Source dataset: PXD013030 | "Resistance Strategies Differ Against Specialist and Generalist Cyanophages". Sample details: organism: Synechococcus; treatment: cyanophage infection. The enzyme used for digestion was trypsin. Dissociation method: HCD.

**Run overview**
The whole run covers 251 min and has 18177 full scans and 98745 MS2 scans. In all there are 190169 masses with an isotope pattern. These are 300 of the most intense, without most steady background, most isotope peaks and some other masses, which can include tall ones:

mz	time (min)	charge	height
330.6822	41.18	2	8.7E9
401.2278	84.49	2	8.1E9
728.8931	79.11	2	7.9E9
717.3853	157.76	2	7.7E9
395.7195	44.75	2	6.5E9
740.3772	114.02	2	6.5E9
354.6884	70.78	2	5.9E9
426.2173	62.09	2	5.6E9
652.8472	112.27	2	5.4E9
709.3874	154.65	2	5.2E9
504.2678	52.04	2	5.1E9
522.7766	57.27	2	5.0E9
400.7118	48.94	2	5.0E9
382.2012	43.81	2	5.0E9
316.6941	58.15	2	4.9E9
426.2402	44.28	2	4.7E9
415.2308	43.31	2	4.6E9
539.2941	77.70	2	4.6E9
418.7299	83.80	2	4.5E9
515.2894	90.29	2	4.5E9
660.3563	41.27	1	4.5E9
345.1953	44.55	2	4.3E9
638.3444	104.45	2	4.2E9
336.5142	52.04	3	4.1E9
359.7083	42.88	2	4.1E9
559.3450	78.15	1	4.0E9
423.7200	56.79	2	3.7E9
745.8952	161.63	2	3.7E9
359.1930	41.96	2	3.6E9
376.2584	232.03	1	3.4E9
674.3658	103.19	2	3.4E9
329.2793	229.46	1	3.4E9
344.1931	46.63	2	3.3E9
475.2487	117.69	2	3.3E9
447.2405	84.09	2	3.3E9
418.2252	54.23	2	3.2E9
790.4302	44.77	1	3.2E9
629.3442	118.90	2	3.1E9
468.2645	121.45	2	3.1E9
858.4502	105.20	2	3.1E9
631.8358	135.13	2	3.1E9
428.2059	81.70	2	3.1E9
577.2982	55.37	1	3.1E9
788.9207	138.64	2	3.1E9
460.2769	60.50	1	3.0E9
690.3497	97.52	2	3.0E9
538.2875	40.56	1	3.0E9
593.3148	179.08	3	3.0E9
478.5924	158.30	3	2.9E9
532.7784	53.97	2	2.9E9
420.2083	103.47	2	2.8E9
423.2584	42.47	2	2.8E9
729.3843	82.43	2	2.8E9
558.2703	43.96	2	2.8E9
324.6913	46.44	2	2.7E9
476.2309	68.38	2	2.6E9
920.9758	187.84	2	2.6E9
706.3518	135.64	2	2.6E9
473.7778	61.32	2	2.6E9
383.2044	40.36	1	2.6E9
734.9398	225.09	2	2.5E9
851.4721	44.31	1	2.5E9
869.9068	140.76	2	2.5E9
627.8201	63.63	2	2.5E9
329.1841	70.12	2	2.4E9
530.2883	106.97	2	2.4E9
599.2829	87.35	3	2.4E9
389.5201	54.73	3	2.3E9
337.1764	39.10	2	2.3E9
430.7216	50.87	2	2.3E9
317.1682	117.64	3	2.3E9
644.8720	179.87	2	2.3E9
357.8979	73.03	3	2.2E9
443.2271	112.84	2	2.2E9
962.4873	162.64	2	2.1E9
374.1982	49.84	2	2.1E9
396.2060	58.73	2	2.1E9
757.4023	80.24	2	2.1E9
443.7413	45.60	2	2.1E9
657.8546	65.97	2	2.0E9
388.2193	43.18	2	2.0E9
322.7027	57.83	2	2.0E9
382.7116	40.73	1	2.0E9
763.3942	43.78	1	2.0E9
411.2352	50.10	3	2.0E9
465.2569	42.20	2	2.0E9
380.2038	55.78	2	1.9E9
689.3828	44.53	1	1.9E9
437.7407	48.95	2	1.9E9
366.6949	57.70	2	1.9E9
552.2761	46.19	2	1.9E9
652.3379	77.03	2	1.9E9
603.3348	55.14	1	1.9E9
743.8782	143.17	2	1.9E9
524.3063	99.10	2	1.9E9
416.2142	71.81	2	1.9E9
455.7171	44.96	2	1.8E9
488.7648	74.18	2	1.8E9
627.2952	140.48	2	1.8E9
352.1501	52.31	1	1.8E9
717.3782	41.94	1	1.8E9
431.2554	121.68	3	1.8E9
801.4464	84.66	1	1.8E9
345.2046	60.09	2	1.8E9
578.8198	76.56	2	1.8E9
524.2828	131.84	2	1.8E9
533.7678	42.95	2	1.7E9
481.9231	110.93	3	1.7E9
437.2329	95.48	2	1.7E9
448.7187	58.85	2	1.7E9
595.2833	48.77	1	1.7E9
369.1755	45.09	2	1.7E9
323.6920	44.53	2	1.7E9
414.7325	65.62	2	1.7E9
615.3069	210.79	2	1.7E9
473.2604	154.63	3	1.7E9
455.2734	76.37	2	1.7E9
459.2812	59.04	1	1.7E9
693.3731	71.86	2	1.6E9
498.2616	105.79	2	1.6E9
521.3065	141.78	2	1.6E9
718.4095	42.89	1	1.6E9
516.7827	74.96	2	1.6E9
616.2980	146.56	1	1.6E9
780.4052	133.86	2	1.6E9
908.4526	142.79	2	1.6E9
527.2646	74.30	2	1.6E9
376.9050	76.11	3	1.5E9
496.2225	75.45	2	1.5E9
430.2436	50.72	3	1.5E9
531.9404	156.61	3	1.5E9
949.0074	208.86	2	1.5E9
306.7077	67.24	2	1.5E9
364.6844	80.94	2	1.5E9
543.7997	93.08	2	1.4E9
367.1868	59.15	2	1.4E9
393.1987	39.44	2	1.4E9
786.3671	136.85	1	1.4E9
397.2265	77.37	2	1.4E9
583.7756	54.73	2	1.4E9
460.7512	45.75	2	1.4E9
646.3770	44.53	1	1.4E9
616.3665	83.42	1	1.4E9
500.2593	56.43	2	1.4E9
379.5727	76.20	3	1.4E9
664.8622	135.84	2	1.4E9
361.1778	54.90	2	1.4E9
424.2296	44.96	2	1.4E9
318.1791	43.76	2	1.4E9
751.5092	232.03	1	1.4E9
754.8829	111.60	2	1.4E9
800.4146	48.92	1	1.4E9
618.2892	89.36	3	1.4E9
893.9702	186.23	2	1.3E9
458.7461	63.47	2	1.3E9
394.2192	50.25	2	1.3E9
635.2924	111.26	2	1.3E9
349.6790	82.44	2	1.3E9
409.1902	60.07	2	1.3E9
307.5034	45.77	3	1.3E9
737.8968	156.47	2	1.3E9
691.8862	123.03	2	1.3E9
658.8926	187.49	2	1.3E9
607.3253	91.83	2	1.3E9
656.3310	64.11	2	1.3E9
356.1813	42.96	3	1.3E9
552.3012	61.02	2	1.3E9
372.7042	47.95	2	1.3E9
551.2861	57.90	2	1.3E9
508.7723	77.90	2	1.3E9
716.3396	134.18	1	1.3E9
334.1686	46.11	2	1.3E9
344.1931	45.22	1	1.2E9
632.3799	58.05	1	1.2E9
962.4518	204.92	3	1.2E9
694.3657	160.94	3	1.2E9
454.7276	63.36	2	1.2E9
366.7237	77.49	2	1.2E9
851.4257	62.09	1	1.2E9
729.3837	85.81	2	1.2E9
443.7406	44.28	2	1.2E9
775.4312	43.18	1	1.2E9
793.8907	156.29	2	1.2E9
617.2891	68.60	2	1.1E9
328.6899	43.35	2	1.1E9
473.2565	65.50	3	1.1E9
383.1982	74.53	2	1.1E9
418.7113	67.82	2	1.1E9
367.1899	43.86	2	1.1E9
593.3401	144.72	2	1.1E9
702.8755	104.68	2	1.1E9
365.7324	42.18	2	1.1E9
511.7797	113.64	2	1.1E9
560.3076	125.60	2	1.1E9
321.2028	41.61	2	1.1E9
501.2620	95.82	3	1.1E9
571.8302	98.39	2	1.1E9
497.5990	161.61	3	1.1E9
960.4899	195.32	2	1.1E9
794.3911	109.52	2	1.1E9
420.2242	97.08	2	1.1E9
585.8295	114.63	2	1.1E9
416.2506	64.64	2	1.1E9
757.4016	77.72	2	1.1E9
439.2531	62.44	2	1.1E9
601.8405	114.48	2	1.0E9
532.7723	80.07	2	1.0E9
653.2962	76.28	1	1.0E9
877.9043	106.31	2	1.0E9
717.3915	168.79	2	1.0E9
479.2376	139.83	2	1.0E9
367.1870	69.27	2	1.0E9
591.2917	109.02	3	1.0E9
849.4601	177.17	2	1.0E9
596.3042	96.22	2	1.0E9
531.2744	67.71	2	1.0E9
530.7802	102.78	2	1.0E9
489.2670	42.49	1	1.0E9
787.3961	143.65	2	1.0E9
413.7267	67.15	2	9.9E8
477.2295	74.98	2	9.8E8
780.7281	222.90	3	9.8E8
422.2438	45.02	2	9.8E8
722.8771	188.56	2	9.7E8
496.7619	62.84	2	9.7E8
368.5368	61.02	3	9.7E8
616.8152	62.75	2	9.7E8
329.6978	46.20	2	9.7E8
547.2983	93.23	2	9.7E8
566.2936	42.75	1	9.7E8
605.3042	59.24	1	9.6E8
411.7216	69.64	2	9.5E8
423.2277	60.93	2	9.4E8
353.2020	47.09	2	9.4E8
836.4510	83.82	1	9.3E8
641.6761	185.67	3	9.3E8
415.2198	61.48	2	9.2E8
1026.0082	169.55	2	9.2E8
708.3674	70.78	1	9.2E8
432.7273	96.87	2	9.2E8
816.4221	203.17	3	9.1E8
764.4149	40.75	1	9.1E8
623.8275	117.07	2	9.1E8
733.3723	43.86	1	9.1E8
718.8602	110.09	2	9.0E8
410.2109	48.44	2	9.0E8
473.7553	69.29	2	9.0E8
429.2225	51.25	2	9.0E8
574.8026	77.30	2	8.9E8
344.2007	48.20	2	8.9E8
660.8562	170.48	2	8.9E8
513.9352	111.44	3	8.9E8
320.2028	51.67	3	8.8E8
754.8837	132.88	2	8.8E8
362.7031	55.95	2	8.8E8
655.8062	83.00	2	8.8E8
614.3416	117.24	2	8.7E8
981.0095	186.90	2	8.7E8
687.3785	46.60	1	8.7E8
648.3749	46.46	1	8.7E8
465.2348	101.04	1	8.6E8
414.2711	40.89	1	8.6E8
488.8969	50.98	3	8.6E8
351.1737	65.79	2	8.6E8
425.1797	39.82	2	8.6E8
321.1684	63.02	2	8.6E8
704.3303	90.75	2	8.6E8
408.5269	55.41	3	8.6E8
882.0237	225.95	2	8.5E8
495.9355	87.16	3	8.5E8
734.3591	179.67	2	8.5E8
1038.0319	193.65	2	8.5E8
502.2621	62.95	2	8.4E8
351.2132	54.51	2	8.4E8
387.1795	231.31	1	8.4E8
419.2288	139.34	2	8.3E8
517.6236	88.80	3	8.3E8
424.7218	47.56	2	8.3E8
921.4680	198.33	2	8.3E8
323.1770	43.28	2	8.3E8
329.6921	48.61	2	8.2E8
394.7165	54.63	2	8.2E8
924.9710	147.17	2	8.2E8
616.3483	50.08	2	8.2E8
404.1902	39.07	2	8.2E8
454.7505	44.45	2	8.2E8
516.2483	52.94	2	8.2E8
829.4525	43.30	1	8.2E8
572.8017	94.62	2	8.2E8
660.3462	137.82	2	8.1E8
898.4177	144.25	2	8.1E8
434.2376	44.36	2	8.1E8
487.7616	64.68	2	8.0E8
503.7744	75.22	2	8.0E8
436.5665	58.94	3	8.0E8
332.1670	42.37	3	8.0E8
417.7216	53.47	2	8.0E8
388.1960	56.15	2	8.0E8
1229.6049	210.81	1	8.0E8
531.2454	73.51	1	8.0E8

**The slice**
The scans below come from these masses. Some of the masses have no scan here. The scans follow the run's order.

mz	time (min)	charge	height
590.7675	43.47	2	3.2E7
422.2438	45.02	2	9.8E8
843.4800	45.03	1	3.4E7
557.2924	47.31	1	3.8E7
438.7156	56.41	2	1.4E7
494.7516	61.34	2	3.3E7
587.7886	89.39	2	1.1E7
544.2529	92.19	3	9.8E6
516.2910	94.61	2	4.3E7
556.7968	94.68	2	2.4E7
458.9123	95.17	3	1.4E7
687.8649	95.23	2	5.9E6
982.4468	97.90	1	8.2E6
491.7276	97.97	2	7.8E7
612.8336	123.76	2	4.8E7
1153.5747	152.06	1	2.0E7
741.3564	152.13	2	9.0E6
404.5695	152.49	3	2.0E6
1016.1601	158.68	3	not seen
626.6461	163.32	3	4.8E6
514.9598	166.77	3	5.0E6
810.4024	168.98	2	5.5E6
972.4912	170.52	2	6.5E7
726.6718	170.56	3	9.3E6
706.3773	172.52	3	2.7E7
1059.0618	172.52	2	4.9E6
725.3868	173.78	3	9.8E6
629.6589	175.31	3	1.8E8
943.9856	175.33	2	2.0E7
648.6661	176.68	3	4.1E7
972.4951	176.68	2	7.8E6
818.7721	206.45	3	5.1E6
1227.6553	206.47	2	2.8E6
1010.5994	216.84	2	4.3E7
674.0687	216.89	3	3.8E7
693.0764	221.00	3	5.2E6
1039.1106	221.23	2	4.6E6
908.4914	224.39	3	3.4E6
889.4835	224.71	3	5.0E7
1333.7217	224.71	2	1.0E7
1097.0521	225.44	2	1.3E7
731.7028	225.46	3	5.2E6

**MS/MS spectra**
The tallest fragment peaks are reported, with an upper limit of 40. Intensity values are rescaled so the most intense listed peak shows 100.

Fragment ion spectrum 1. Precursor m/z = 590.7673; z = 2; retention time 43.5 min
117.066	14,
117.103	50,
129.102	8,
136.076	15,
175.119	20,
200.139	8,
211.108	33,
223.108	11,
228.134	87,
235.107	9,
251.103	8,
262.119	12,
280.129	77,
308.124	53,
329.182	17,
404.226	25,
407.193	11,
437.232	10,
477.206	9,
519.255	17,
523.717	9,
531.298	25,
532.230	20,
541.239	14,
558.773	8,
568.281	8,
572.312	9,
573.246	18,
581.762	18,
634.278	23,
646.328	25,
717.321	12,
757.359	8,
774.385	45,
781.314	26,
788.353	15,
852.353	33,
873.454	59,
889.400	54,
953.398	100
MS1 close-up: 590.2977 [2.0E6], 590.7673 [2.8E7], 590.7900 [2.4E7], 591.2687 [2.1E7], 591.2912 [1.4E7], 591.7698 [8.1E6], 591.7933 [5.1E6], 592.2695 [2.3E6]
Hits:
#1 VQTAM(+15.99)DDGATR [99%]
Matched peaks: y1 175.119, a2 200.139, b2-NH3 211.108, b2 228.134, b3 329.182, y4 404.226, y9++ 477.206, y5 519.255, y10-H2O++ 532.230, prec-H2O++ 581.762, y6 634.278, y7-CH4SO 717.321, y7 781.314, y8-CH4SO 788.353, y8 852.353, y9-CH4SO 889.400, y9 953.398

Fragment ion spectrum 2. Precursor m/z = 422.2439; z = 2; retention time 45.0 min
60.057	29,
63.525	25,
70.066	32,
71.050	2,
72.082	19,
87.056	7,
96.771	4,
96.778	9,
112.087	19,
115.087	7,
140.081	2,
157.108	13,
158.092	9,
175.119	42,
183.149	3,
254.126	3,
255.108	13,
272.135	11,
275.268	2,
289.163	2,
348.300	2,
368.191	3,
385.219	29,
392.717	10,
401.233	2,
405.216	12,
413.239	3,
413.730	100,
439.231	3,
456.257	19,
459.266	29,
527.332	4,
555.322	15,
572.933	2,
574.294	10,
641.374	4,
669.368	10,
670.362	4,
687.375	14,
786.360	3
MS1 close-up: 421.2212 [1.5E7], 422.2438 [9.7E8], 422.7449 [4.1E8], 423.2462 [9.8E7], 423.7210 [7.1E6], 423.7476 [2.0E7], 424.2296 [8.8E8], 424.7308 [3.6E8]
Hits:
#1 RLDAVNR [99%]
Matched peaks: V immonium 72.082, N immonium 87.056, R-NH3 immonium 112.087, y1-H2O 157.108, y1-NH3 158.092, y1 175.119, y2-NH3 272.135, y2 289.163, b3-NH3 368.191, b3 385.219, prec-H2O++ 413.239, prec-NH3++ 413.730, b4-NH3 439.231, b4 456.257, y4 459.266, a5 527.332, b5 555.322, y5 574.294, a6 641.374, b6 669.368, y6 687.375

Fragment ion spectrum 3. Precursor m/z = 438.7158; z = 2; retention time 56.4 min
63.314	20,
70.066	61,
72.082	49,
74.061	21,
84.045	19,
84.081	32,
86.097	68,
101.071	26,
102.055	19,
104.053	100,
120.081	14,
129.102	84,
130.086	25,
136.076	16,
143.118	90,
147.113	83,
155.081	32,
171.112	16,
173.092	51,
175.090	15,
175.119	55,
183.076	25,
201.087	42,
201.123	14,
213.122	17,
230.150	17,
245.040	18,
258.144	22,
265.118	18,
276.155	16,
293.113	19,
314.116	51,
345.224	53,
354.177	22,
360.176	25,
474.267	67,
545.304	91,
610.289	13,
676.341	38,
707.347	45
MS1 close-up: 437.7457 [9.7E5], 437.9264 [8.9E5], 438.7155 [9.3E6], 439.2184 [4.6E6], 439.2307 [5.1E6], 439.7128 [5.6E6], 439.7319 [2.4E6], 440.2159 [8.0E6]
Hits:
#1 EAMAEAVR [99%]
Matched peaks: V immonium 72.082, E-H2O immonium 84.045, a1 102.055, M immonium 104.053, int. AV-CO 143.118, int. AV 171.112, a2 173.092, y1 175.119, b2-H2O 183.076, b2 201.087, b3-H2O 314.116, y3 345.224, y4 474.267, y5 545.304, y6 676.341

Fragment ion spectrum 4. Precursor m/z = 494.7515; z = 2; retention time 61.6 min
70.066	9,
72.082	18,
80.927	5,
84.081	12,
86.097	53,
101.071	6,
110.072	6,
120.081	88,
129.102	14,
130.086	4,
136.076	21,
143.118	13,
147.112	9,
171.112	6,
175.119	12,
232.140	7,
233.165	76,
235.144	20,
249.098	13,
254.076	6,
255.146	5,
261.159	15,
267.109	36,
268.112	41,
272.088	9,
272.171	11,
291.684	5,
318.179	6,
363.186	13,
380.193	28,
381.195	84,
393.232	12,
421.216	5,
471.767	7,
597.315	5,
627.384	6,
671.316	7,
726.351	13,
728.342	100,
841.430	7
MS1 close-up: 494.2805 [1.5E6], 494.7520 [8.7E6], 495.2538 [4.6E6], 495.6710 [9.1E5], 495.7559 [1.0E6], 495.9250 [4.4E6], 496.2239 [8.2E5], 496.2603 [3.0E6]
Hits:
#1 FLGGNNNPR [99%]
Matched peaks: P immonium 70.066, L/I immonium 86.097, F immonium 120.081, int. LG-CO 143.118, int. LG 171.112, y1 175.119, a2 233.165, y2-NH3 255.146, b2 261.159, y2 272.171, b3 318.179, y8++ 421.216, y6 671.316, y7 728.342, y8 841.430

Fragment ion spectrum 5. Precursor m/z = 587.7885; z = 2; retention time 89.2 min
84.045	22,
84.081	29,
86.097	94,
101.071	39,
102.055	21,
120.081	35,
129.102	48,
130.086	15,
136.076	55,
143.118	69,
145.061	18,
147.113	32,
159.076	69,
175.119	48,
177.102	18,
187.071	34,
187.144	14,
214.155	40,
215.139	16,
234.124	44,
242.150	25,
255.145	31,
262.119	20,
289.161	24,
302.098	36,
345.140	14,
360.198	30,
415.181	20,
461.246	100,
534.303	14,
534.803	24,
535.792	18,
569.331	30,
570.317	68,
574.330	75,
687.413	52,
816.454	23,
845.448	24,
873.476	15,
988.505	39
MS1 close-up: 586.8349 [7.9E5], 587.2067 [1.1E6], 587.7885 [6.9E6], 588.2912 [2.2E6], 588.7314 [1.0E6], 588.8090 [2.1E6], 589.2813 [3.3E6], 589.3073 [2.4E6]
Hits:
#1 DAN(+0.98)GELITAGGR [99%]
Matched peaks: E-H2O immonium 84.045, L/I immonium 86.097, E immonium 102.055, a2 159.076, y1 175.119, b2 187.071, int. IT-CO 187.144, int. IT 215.139, y3 289.161, b3 302.098, y4 360.198, int. N(+0.98)GEL 415.181, y5 461.246, y6 574.330, y7 687.413, y8 816.454, y9 873.476, y10 988.505

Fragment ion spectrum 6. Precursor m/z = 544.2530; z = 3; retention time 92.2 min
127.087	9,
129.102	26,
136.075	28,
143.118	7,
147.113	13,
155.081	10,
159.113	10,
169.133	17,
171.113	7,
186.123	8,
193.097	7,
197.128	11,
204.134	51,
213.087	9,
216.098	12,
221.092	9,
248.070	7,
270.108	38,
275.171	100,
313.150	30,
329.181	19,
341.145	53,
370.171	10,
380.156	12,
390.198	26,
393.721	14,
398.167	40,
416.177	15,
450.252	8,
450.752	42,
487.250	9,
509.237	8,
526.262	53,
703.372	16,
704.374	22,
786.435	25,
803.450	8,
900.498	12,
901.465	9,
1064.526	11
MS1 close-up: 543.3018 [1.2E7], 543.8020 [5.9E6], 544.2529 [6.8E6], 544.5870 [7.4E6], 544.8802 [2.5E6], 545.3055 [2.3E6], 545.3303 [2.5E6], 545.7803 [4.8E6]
Hits:
#1 SC(+57.02)GYVYDPEEGVKK [90%]
Matched peaks: y1-H2O 129.102, Y immonium 136.075, y1 147.113, b2 248.070, y7++ 393.721, y7 786.435, y8 901.465, y9 1064.526

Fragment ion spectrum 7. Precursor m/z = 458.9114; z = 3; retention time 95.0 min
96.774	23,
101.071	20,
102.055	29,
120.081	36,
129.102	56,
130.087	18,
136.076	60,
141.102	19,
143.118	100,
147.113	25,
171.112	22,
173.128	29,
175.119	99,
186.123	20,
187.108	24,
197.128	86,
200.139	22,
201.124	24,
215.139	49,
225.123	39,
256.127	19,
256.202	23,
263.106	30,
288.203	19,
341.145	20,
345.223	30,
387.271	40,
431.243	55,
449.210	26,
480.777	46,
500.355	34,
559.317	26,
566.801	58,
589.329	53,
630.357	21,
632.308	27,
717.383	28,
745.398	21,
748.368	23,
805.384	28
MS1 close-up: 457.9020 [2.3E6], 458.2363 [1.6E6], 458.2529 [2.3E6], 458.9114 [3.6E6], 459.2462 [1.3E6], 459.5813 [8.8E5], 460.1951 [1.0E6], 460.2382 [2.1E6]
Hits:
#1 ELGDVSK(+57.02)SDLVR [70%]
#2 anything else [30%]
Matched peaks: a1 102.055, y1 175.119, a2 215.139, b2-H2O 225.123, y3 387.271, y7++ 431.243, y8++ 480.777, y10++ 566.801, y5 589.329

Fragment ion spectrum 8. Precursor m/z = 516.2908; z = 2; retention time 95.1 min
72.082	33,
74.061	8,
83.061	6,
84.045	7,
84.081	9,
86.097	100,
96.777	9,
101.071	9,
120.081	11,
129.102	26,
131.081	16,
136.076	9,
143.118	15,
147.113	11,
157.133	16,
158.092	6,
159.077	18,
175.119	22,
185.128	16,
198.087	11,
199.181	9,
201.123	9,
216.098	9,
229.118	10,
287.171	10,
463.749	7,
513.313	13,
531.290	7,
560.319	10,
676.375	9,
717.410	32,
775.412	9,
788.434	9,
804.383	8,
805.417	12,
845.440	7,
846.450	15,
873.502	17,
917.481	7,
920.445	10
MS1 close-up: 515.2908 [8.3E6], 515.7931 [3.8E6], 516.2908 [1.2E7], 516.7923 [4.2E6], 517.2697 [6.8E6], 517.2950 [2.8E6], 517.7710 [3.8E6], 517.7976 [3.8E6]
Hits:
#1 ASGVNTELLK [90%]
Matched peaks: V immonium 72.082, T immonium 74.061, E-H2O immonium 84.045, K-NH3 immonium 84.081, L/I immonium 86.097, y1-H2O 129.102, a2 131.081, y1 147.113, b2 159.077, b3-H2O 198.087, b3 216.098, y6 717.410, y8 873.502
Probably mixed in: IDEYGPIAR [z=2] - y1 175.119, b2 229.118, y5 513.313, y6 676.375, y7 805.417, y8 920.445

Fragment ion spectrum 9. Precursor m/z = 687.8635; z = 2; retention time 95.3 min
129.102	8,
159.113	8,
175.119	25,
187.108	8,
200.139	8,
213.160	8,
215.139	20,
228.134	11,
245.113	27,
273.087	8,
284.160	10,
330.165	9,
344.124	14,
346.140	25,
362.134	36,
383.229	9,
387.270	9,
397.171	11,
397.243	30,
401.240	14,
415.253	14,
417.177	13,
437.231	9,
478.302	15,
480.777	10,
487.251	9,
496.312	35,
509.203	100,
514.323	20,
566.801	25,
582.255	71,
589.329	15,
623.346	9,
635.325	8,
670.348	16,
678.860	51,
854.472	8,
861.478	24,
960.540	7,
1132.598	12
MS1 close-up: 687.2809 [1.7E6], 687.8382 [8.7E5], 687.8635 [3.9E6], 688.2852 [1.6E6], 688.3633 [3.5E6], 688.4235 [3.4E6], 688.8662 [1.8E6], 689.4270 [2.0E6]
Hits:
#1 ELGDVSK(+57.02)SDLVR [70%]
#2 anything else [30%]
Matched peaks: y1 175.119, a2 215.139, y3 387.270, b4-H2O 397.171, y8++ 480.777, int. DVSK(+57.02) 487.251, y10++ 566.801, y5 589.329, y11++ 623.346, prec-H2O++ 678.860, y7 861.478, y8 960.540, y10 1132.598

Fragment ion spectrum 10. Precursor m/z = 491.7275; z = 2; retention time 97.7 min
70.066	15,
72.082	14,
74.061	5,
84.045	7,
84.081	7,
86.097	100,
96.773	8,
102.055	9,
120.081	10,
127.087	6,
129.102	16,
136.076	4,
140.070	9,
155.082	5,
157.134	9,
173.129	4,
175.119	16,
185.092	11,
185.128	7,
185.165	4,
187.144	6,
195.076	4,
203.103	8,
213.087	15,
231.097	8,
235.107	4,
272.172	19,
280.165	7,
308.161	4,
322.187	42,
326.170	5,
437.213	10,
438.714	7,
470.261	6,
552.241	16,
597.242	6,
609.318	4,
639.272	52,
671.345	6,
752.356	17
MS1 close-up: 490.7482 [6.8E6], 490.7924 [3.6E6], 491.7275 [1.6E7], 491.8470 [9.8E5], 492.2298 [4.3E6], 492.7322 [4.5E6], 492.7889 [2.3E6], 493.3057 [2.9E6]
Hits:
#1 ETLSDDFR [99%]
Matched peaks: T immonium 74.061, E-H2O immonium 84.045, L/I immonium 86.097, a1 102.055, F immonium 120.081, y1 175.119, a2 203.103, b2-H2O 213.087, b2 231.097, y2 322.187, b3-H2O 326.170, y3 437.213, y4 552.241, y5 639.272, y6 752.356

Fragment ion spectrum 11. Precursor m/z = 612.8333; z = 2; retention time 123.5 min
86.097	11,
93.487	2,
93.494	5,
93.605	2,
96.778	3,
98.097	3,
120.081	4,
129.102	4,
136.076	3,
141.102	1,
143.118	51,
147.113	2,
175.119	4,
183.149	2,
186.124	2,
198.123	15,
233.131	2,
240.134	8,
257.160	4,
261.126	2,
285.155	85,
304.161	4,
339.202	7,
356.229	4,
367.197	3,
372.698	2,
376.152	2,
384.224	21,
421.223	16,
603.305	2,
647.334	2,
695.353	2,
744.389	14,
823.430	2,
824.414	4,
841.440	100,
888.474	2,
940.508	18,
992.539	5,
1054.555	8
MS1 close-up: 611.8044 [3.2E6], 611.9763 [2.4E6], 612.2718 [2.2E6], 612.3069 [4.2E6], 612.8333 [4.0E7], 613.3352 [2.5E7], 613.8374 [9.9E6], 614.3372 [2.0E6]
Hits:
#1 (+57.02)-INVPPLTEER [85%]
#2 anything else [15%]
Matched peaks: L/I immonium 86.097, a1 143.118, y1 175.119, a2 257.160, b2 285.155, y2 304.161, a3 356.229, b3-NH3 367.197, y6++ 372.698, b3 384.224, y7++ 421.223, y5 647.334, y6 744.389, y7-H2O 823.430, y7-NH3 824.414, y7 841.440, y8 940.508, y9 1054.555

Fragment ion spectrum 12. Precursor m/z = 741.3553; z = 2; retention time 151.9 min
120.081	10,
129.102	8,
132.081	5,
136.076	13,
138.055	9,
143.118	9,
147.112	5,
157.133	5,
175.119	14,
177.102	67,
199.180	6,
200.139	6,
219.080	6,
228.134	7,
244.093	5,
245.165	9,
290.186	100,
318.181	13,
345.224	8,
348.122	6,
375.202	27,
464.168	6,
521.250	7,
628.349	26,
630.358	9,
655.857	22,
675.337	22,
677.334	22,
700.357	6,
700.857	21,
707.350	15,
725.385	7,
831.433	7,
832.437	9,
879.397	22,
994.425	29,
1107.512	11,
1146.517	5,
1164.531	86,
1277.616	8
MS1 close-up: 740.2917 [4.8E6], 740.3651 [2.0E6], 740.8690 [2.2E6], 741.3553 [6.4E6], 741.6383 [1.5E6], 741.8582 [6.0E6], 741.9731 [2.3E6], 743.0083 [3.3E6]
Hits:
#1 (+57.02)-FIGLDGDSVTMNR [80%]
#2 anything else [20%]
Matched peaks: F immonium 120.081, y1 175.119, a1 177.102, a2 290.186, b2 318.181, b3 375.202, y4 521.250, y6 707.350, y8 879.397, y9 994.425, y10 1107.512, y11-H2O 1146.517, y11 1164.531, y12 1277.616

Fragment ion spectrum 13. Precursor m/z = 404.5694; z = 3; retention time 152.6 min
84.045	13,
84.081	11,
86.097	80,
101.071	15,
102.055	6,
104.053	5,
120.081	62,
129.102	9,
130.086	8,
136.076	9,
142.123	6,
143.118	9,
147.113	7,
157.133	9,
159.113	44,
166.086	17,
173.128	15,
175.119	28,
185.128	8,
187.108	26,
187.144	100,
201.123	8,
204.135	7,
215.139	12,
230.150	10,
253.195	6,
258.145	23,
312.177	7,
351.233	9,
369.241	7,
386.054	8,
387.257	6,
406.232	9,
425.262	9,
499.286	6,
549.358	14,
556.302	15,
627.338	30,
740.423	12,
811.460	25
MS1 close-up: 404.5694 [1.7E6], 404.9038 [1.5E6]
Hits:
#1 TISVALAMLHR [99%]
Matched peaks: L/I immonium 86.097, M immonium 104.053, int. AL-CO 157.133, int. SV-CO 159.113, int. IS-CO 173.128, y1 175.119, int. AL 185.128, int. SV 187.108, a2 187.144, int. IS 201.123, b2 215.139, int. SVA 258.145, y2 312.177, y7++ 406.232, y3 425.262, y9++ 499.286, y4 556.302, y5 627.338, y6 740.423, y7 811.460

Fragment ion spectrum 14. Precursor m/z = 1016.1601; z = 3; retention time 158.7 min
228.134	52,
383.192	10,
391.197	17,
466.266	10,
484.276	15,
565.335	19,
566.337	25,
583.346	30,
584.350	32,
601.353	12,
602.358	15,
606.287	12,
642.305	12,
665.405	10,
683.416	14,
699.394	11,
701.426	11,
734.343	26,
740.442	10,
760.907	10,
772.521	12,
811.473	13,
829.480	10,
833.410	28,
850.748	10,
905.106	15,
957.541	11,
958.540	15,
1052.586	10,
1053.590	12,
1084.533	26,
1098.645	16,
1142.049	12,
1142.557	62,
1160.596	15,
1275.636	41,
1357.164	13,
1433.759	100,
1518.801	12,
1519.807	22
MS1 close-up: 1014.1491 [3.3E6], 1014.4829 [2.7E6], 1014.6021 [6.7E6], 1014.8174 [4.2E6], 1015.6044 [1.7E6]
Hits: no confident match

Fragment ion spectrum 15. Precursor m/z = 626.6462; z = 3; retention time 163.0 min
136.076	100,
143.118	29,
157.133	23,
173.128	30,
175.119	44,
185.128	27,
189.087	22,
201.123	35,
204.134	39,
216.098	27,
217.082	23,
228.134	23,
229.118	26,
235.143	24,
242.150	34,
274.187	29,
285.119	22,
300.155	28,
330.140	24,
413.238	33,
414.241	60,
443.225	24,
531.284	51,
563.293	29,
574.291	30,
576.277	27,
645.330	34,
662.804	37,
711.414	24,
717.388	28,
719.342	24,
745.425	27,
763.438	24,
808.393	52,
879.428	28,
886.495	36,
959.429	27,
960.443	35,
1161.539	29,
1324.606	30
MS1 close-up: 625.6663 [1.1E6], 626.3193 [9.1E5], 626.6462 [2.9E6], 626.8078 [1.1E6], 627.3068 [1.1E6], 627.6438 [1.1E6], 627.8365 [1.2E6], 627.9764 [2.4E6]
Hits:
#1 VDELSDVQLAYAANDVR [90%]
Matched peaks: Y immonium 136.076, y1 175.119, y2 274.187, y5 574.291, y6 645.330, y7 808.393, y8 879.428

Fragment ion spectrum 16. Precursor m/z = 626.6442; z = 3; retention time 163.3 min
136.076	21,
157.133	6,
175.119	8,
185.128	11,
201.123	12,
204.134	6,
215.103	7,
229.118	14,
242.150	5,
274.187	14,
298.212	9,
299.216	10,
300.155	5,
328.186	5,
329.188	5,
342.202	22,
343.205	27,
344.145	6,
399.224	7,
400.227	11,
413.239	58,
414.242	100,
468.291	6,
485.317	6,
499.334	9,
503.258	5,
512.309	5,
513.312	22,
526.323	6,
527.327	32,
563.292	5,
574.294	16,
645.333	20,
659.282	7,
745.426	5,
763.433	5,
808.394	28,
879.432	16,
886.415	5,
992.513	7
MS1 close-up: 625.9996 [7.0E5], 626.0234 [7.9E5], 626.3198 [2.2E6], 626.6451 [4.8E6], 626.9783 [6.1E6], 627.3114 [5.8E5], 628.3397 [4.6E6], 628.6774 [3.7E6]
Same precursor as scan 15 and at about the same time. Shared peaks include that scan's y1, y2, y5, y6, y7 and y8.
Hits:
#1 VDELSDVQLAYAANDVR [99%]
Matched peaks: Y immonium 136.076, y1 175.119, b2 215.103, y2 274.187, b3 344.145, y4 503.258, y5 574.294, y6 645.333, b6 659.282, y7 808.394, y8 879.432, b8 886.415, y9 992.513

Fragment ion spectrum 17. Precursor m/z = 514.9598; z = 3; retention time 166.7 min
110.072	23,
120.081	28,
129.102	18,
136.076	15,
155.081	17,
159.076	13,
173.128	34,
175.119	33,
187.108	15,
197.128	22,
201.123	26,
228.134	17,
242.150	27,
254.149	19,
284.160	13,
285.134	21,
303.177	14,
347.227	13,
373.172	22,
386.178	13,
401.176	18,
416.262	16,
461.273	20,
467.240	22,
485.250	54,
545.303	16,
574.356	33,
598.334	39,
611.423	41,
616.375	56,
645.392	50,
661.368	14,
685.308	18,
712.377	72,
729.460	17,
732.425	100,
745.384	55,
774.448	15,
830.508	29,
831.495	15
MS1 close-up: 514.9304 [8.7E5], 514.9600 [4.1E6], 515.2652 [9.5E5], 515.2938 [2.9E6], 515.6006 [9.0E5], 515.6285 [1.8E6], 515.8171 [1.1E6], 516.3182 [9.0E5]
Hits:
#1 HFTVLNVSALNSLK [99%]
Matched peaks: H immonium 110.072, F immonium 120.081, y1-H2O 129.102, int. SA 159.076, int. TV-CO 173.128, int. VS 187.108, int. TV 201.123, int. LN 228.134, b2 285.134, y3 347.227, b3 386.178, y4 461.273, b4-H2O 467.240, b4 485.250, y5 574.356, b5 598.334, y6 645.392, b6 712.377, y7 732.425, y8 831.495

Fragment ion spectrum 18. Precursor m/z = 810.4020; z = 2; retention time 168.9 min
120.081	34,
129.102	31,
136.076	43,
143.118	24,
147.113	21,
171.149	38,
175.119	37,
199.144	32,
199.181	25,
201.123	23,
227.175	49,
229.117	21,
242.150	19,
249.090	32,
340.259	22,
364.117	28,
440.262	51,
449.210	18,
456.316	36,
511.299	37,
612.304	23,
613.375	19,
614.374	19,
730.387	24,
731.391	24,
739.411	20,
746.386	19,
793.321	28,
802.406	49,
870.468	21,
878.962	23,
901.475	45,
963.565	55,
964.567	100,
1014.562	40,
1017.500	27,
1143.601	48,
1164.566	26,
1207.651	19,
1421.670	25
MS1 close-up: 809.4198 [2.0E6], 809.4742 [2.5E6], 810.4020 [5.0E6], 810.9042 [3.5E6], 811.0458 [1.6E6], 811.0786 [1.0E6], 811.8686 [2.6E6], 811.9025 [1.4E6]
Hits:
#1 M(+15.99)TDIELVQQLEER [99%]
Matched peaks: y1 175.119, b2 249.090, b3 364.117, y6 802.406, y7 901.475, y8 1014.562, y9 1143.601

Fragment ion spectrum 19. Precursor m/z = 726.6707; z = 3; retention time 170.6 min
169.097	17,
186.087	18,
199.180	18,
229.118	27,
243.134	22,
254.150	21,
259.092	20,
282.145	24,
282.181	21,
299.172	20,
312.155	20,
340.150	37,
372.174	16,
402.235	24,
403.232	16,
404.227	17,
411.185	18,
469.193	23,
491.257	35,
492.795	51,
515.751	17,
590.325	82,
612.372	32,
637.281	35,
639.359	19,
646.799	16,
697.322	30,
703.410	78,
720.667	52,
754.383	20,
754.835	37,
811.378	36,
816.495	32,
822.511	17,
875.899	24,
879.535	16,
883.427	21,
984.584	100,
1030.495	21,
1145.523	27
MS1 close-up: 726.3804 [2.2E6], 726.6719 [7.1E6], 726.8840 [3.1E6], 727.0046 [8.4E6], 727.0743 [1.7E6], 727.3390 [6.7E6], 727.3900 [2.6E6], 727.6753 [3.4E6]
Hits:
#1 QGLEELDTFDFEDHVQQK [99%]
Matched peaks: b2 186.087, b3-NH3 282.145, b3 299.172, int. LEE 372.174, y3 403.232, b4-NH3 411.185, y8++ 515.751, y5 639.359, y10++ 646.799, y11++ 697.322, prec-H2O+++ 720.667, y6 754.383, y12++ 754.835, y13++ 811.378, y14++ 875.899, y7 883.427, y8 1030.495, y9 1145.523

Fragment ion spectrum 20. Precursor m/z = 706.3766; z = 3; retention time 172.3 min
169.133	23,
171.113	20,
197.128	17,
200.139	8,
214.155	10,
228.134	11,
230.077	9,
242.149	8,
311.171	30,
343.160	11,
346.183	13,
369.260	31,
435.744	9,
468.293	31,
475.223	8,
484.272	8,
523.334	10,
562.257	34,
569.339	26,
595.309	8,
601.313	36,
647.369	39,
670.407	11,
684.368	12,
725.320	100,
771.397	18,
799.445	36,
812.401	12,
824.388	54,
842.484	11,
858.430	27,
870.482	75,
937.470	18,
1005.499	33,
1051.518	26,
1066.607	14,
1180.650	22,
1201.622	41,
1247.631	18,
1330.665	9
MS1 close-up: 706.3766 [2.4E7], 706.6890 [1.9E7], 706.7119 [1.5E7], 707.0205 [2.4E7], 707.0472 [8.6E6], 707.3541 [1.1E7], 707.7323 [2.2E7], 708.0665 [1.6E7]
Hits:
#1 RLVPGFEAPVNLVYSEGNR [99%]
Matched peaks: int. VP-CO 169.133, int. VP 197.128, int. NL-CO 200.139, int. NL 228.134, int. PVN 311.171, y3 346.183, b3 369.260, b8++ 435.744, y4 475.223, b9++ 484.272, b5 523.334, y5 562.257, b12++ 647.369, b6 670.407, y6 725.320, b7 799.445, y7 824.388, a8 842.484, b8 870.482, y8 937.470, y9 1051.518, b10 1066.607, b11 1180.650, y11 1247.631

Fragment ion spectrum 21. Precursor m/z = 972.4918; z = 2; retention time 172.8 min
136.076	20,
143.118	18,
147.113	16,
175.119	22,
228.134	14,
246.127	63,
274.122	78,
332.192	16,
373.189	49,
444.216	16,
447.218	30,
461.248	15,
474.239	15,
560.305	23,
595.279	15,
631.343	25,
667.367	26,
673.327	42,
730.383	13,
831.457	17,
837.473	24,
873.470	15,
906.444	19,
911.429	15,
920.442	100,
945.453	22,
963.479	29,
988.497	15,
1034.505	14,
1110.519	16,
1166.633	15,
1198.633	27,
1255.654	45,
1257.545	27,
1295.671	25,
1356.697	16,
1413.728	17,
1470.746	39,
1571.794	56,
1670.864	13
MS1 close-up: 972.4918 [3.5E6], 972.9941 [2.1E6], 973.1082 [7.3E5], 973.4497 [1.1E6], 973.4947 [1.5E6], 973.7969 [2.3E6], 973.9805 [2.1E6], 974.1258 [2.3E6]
Hits:
#1 LTGDYVEDTIAVAH(+57.02)NLR [35%]
#2 anything else [65%]
Matched peaks: Y immonium 136.076, y1 175.119, y5 667.367, y7 837.473, y10 1166.633, y11 1295.671

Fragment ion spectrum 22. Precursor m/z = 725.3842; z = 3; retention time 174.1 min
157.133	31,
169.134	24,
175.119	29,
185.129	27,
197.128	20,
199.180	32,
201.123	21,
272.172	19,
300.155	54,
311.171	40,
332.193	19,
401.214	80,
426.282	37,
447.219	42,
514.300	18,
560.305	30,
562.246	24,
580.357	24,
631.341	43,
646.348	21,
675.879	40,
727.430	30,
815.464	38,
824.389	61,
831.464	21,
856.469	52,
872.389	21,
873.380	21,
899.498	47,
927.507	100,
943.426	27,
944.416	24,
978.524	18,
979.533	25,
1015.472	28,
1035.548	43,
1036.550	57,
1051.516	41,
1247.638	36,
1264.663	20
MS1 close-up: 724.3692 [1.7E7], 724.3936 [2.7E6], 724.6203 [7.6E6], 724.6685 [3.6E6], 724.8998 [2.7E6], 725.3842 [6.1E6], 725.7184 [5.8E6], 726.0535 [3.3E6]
Hits:
#1 (+57.02)-RLVPGFEAPVNLVYSEGNR [40%]
#2 anything else [60%]
Matched peaks: y1 175.119, int. PVN 311.171, b3 426.282, b5 580.357, b12++ 675.879, b6 727.430, y7 824.389, b7 856.469, b8 927.507, y9 1051.516, y11 1247.638

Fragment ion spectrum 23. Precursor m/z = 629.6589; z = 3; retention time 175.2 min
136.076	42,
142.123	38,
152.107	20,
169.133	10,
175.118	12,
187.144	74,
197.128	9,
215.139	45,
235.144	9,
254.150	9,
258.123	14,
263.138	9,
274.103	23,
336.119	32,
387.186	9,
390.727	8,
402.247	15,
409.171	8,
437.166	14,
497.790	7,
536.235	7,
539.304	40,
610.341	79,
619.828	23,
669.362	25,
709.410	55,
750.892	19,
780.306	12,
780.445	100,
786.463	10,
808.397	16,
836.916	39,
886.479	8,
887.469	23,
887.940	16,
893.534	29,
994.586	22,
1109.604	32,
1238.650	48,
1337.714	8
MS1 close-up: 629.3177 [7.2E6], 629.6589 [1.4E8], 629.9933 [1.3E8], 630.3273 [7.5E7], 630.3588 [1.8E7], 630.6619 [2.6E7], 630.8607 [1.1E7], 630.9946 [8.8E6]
Hits:
#1 LTGDYVEDTIAVAHNLR [99%]
Matched peaks: Y immonium 136.076, y1 175.118, a2 187.144, b2-H2O 197.128, b2 215.139, int. YV-CO 235.144, b3-H2O 254.150, int. YV 263.138, int. TGD 274.103, int. GDY 336.119, b4 387.186, y7++ 390.727, y3 402.247, int. TGDY 437.166, y9++ 497.790, y4 539.304, y5 610.341, y11++ 619.828, y12++ 669.362, y6 709.410, y13++ 750.892, y7 780.445, y15++ 836.916, y8 893.534, y9 994.586, y10 1109.604, y11 1238.650, y12 1337.714

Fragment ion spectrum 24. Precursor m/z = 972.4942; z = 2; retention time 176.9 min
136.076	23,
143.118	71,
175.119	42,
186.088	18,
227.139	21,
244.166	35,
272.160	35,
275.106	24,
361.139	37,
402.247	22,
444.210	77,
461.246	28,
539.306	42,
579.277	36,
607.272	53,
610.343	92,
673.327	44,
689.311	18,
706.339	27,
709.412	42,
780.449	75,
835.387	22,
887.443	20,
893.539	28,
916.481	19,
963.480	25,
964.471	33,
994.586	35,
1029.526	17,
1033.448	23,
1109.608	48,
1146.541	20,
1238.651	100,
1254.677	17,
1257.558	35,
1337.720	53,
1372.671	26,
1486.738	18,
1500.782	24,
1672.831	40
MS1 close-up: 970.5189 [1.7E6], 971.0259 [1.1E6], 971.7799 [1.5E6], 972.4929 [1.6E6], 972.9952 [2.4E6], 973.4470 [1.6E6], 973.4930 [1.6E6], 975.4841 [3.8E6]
Compared with scan 23, the neutral mass is about 57.02 Da heavier. The peaks in common include scan 23's y5, y6, y7, y8, y9, y10, y11 and y12. Shifted by that mass: that scan's b2 to 272.160, b4 to 444.210.
Hits:
#1 (+57.02)-LTGDYVEDTIAVAHNLR [85%]
#2 anything else [15%]
Matched peaks: Y immonium 136.076, a1 143.118, y1 175.119, a2 244.166, b2 272.160, y3 402.247, b4 444.210, y4 539.306, a5 579.277, b5 607.272, y5 610.343, b6 706.339, y6 709.412, y7 780.449, b7 835.387, y16++ 887.443, y8 893.539, y9 994.586, b9-H2O 1033.448, y10 1109.608, b10-H2O 1146.541, y11 1238.651, y12 1337.720, y13 1500.782, y15 1672.831

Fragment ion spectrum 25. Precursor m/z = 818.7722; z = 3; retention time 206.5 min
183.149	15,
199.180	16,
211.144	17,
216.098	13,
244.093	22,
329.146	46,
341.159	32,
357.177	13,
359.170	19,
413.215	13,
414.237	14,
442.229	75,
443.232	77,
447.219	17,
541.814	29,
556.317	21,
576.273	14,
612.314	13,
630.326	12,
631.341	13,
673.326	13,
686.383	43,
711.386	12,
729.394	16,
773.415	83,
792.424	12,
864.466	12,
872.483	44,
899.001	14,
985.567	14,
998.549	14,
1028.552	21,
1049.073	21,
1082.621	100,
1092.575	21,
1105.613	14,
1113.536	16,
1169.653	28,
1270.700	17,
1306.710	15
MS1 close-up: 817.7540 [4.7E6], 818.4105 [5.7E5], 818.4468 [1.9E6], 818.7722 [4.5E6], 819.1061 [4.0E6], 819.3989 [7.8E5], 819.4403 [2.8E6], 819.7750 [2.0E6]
Hits:
#1 ATWLSAVAQGQATSPLVSPLEATR [90%]
Matched peaks: int. PL-CO 183.149, int. PL 211.144, b3-H2O 341.159, int. ATSP 357.177, b3 359.170, y10++ 541.814, b6-H2O 612.314, b6 630.326, y6 686.383, b7-H2O 711.386, b7 729.394, y7 773.415, y8 872.483, y9 985.567, y10 1082.621, y11 1169.653, y12 1270.700

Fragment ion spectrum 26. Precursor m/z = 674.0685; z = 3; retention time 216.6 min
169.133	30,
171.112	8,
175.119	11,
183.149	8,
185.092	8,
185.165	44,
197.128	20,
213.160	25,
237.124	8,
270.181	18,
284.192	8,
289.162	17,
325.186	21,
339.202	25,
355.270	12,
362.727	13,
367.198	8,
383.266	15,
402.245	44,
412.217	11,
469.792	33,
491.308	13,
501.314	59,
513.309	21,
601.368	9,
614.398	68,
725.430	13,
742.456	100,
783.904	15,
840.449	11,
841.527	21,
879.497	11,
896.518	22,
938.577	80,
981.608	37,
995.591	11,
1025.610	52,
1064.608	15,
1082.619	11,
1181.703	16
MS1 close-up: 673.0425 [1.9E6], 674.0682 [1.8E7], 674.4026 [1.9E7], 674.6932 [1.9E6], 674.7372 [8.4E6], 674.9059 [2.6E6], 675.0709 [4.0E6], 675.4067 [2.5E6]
Hits:
#1 VIGLLNTQGVSPVQLVLNR [99%]
Matched peaks: int. PV-CO 169.133, int. IG 171.112, y1 175.119, int. SP 185.092, a2 185.165, int. PV 197.128, b2 213.160, b3 270.181, y2 289.162, int. PVQ 325.186, a4 355.270, b4 383.266, y3 402.245, int. SPVQ 412.217, y8++ 469.792, y4 501.314, y9++ 513.309, y5 614.398, y6-NH3 725.430, y6 742.456, y7 841.527, b9-NH3 879.497, b9 896.518, y8 938.577, b10 995.591, y9 1025.610, b11-H2O 1064.608, b11 1082.619, y11 1181.703

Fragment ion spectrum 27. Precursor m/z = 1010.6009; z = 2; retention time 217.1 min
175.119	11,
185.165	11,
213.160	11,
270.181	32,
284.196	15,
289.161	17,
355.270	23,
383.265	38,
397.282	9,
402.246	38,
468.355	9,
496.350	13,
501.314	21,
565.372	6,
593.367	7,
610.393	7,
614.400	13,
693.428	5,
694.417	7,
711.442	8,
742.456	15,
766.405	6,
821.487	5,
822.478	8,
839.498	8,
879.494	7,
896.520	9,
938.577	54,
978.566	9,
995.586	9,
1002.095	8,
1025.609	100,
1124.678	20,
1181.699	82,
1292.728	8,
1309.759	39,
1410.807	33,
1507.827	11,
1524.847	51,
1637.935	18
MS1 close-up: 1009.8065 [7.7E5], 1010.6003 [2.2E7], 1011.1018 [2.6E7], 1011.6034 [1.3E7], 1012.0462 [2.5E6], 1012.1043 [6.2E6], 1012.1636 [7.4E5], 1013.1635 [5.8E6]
Same neutral mass as scan 26, in a different charge state. The peaks in common include scan 26's y2, y3, y4, y5, y6, y8, y9 and y11.
Hits:
#1 VIGLLNTQGVSPVQLVLNR [99%]
Matched peaks: y1 175.119, a2 185.165, b2 213.160, b3 270.181, int. IGL 284.196, y2 289.161, a4 355.270, b4 383.265, int. IGLL 397.282, y3 402.246, a5 468.355, b5 496.350, y4 501.314, b6-NH3 593.367, b6 610.393, y5 614.400, b7-H2O 693.428, b7-NH3 694.417, b7 711.442, y6 742.456, b8-H2O 821.487, b8-NH3 822.478, b8 839.498, b9-NH3 879.494, b9 896.520, y8 938.577, b10-NH3 978.566, b10 995.586, prec-NH3++ 1002.095, y9 1025.609, y10 1124.678, y11 1181.699, y12-NH3 1292.728, y12 1309.759, y13 1410.807, y14-NH3 1507.827, y14 1524.847, y15 1637.935

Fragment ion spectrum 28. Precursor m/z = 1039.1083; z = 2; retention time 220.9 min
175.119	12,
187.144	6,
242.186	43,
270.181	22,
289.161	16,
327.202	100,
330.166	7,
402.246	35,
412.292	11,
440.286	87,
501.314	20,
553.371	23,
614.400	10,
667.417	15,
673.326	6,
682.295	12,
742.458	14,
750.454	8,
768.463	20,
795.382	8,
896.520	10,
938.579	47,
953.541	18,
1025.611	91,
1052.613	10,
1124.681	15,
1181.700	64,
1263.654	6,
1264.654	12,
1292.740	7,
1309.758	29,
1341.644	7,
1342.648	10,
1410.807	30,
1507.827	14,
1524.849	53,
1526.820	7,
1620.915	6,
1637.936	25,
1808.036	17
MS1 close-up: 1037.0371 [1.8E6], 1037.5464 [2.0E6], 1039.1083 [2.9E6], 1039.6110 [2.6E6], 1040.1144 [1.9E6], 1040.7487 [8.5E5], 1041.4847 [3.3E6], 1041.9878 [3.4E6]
Against scan 27, the neutral mass is about 57.01 Da heavier. Shared peaks include scan 27's y8, y9, y10, y11, y12, y13, y14 and y15. Shifted by that mass: scan 27's b2 to 270.181, b3 to 327.202, b4 to 440.286, b5 to 553.371, b6 to 667.417.
Hits:
#1 (+57.02)-VIGLLNTQGVSPVQLVLNR [70%]
#2 anything else [30%]
Matched peaks: y1 175.119, a2 242.186, b2 270.181, y2 289.161, b3 327.202, y3 402.246, a4 412.292, b4 440.286, y4 501.314, b5 553.371, y5 614.400, b6 667.417, y6 742.458, b7-H2O 750.454, b7 768.463, b8 896.520, y8 938.579, b9 953.541, y9 1025.611, b10 1052.613, y10 1124.681, y11 1181.700, y12-NH3 1292.740, y12 1309.758, y13 1410.807, y14-NH3 1507.827, y14 1524.849, y15-NH3 1620.915, y15 1637.936, y17 1808.036

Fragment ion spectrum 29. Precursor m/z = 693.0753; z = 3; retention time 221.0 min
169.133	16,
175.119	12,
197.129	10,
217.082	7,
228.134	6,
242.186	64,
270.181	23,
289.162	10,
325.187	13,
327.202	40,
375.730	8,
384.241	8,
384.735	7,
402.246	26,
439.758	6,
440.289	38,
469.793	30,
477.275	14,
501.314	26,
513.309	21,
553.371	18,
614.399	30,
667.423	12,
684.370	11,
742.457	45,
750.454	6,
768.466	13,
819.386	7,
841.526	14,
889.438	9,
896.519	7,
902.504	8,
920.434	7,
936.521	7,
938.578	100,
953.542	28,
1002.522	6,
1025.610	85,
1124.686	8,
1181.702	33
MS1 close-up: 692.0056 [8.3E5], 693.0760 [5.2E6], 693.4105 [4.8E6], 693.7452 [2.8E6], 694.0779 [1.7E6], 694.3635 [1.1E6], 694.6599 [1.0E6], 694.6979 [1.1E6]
Relative to scan 27, this peptide measures about 57.02 Da heavier. The peaks in common include that scan's y3, y4, y5, y6, y8, y9, y10 and y11. Moved by the same mass: that scan's b2 to 270.181, b3 to 327.202, b4 to 440.289, b5 to 553.371, b7 to 768.466.
Hits:
#1 (+57.02)-VIGLLNTQGVSPVQLVLNR [75%]
#2 anything else [25%]
Matched peaks: int. PV-CO 169.133, y1 175.119, int. PV 197.129, int. LN 228.134, a2 242.186, b2 270.181, y2 289.162, int. PVQ 325.187, b3 327.202, y3 402.246, b4 440.289, y8++ 469.793, y4 501.314, y9++ 513.309, b5 553.371, y5 614.399, y6 742.457, b7-H2O 750.454, b7 768.466, y7 841.526, b8 896.519, b9-NH3 936.521, y8 938.578, b9 953.542, y9 1025.610, y10 1124.686, y11 1181.702

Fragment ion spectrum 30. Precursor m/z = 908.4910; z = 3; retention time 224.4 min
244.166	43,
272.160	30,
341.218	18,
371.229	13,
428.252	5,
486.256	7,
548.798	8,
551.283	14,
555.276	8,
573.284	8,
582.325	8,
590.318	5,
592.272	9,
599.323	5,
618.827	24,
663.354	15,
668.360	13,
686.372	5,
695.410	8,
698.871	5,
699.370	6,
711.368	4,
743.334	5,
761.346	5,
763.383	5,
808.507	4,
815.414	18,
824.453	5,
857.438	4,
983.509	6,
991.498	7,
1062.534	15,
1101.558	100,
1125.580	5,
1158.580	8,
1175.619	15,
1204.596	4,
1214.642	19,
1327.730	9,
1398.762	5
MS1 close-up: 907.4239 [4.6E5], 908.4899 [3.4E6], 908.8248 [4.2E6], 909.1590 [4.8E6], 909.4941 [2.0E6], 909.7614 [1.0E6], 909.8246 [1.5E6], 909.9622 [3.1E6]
Hits:
#1 (+57.02)-TIVDSIEPALTGAALIPFEQATSPPK [70%]
#2 anything else [30%]
Matched peaks: y2 244.166, b2 272.160, y3 341.218, b3 371.229, y4 428.252, b4 486.256, y10++ 551.283, b5-H2O 555.276, b5 573.284, y6-H2O 582.325, b6-H2O 668.360, b6 686.372, y7-NH3 711.368, b7 815.414, y8 857.438, b9 983.509, y10 1101.558, y11 1214.642, y12 1327.730, y13 1398.762

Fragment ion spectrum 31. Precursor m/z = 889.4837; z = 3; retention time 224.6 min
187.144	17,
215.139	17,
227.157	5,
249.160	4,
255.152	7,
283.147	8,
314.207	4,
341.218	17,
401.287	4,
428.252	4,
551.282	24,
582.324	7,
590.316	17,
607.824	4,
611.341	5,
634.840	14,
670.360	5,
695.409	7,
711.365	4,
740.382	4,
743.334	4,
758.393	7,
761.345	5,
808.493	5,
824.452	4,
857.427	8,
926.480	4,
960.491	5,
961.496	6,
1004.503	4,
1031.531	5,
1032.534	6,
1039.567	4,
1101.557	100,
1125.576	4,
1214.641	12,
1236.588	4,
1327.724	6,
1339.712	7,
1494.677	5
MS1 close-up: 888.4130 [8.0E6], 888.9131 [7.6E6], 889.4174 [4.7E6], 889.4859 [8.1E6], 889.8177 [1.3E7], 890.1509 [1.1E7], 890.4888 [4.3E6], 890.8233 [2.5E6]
Hits:
#1 TIVDSIEPALTGAALIPFEQATSPPK [90%]
Matched peaks: a2 187.144, b2 215.139, b3 314.207, y3 341.218, y4 428.252, y10++ 551.282, y6-H2O 582.324, y11++ 607.824, b6-H2O 611.341, y7-NH3 711.365, b7-H2O 740.382, b7 758.393, b9 926.480, y9 1004.503, b10 1039.567, y10 1101.557, y11 1214.641, y12 1327.724, b14 1339.712

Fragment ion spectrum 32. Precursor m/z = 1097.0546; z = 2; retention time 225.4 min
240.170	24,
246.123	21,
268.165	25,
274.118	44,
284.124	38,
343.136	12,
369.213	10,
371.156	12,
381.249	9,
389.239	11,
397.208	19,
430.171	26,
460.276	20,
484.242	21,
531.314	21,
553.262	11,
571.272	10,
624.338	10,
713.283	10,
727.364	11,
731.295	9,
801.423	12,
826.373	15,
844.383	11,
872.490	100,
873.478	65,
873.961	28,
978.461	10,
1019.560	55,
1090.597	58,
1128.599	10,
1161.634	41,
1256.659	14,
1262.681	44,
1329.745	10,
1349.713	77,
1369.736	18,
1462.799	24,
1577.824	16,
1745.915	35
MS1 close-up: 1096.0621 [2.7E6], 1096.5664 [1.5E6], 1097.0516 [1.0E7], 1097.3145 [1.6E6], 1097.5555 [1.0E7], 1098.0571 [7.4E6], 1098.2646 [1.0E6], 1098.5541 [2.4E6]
Hits:
#1 SWSSPADLSTAAFPMLAALEK [90%]
Matched peaks: a2 246.123, b2 274.118, int. PAD 284.124, b3-H2O 343.136, int. SPAD 371.156, y3 389.239, int. PADL 397.208, b4-H2O 430.171, y4 460.276, int. PADLS 484.242, y5 531.314, b7-H2O 713.283, b7 731.295, b8-H2O 826.373, b8 844.383, y8 872.490, y9 1019.560, y10 1090.597, y11 1161.634, y12 1262.681, y13 1349.713, y14 1462.799, y15 1577.824, y17 1745.915

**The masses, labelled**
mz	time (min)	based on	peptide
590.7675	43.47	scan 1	VQTAM(+15.99)DDGATR
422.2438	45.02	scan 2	RLDAVNR
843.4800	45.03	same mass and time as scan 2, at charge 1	RLDAVNR
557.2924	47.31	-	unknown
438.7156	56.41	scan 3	EAMAEAVR
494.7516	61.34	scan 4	FLGGNNNPR
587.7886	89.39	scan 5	DAN(+0.98)GELITAGGR
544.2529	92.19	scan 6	SC(+57.02)GYVYDPEEGVKK
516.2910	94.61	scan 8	ASGVNTELLK
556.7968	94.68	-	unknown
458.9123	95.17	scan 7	ELGDVSK(+57.02)SDLVR (uncertain)
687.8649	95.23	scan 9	ELGDVSK(+57.02)SDLVR (uncertain)
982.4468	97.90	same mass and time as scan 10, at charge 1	ETLSDDFR
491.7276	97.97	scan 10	ETLSDDFR
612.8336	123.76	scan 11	(+57.02)-INVPPLTEER
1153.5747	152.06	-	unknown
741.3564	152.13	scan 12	(+57.02)-FIGLDGDSVTMNR (uncertain)
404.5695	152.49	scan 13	TISVALAMLHR
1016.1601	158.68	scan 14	unknown
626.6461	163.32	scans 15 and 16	VDELSDVQLAYAANDVR
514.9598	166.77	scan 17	HFTVLNVSALNSLK
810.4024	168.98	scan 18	M(+15.99)TDIELVQQLEER
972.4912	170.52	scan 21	LTGDYVEDTIAVAH(+57.02)NLR (only a guess)
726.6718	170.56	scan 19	QGLEELDTFDFEDHVQQK
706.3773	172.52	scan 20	RLVPGFEAPVNLVYSEGNR
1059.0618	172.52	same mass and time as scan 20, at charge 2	RLVPGFEAPVNLVYSEGNR
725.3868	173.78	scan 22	(+57.02)-RLVPGFEAPVNLVYSEGNR (only a guess)
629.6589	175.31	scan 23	LTGDYVEDTIAVAHNLR
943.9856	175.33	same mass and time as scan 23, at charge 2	LTGDYVEDTIAVAHNLR
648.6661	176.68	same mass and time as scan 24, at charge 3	(+57.02)-LTGDYVEDTIAVAHNLR
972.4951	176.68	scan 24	(+57.02)-LTGDYVEDTIAVAHNLR
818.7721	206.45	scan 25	ATWLSAVAQGQATSPLVSPLEATR
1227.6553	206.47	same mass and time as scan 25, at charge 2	ATWLSAVAQGQATSPLVSPLEATR
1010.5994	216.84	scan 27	VIGLLNTQGVSPVQLVLNR
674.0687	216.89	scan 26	VIGLLNTQGVSPVQLVLNR
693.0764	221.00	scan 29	(+57.02)-VIGLLNTQGVSPVQLVLNR (uncertain)
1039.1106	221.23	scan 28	(+57.02)-VIGLLNTQGVSPVQLVLNR (uncertain)
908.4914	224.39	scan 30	(+57.02)-TIVDSIEPALTGAALIPFEQATSPPK (uncertain)
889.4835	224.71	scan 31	TIVDSIEPALTGAALIPFEQATSPPK
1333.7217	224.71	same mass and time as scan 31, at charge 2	TIVDSIEPALTGAALIPFEQATSPPK
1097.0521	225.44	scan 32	SWSSPADLSTAAFPMLAALEK
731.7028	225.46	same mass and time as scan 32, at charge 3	SWSSPADLSTAAFPMLAALEK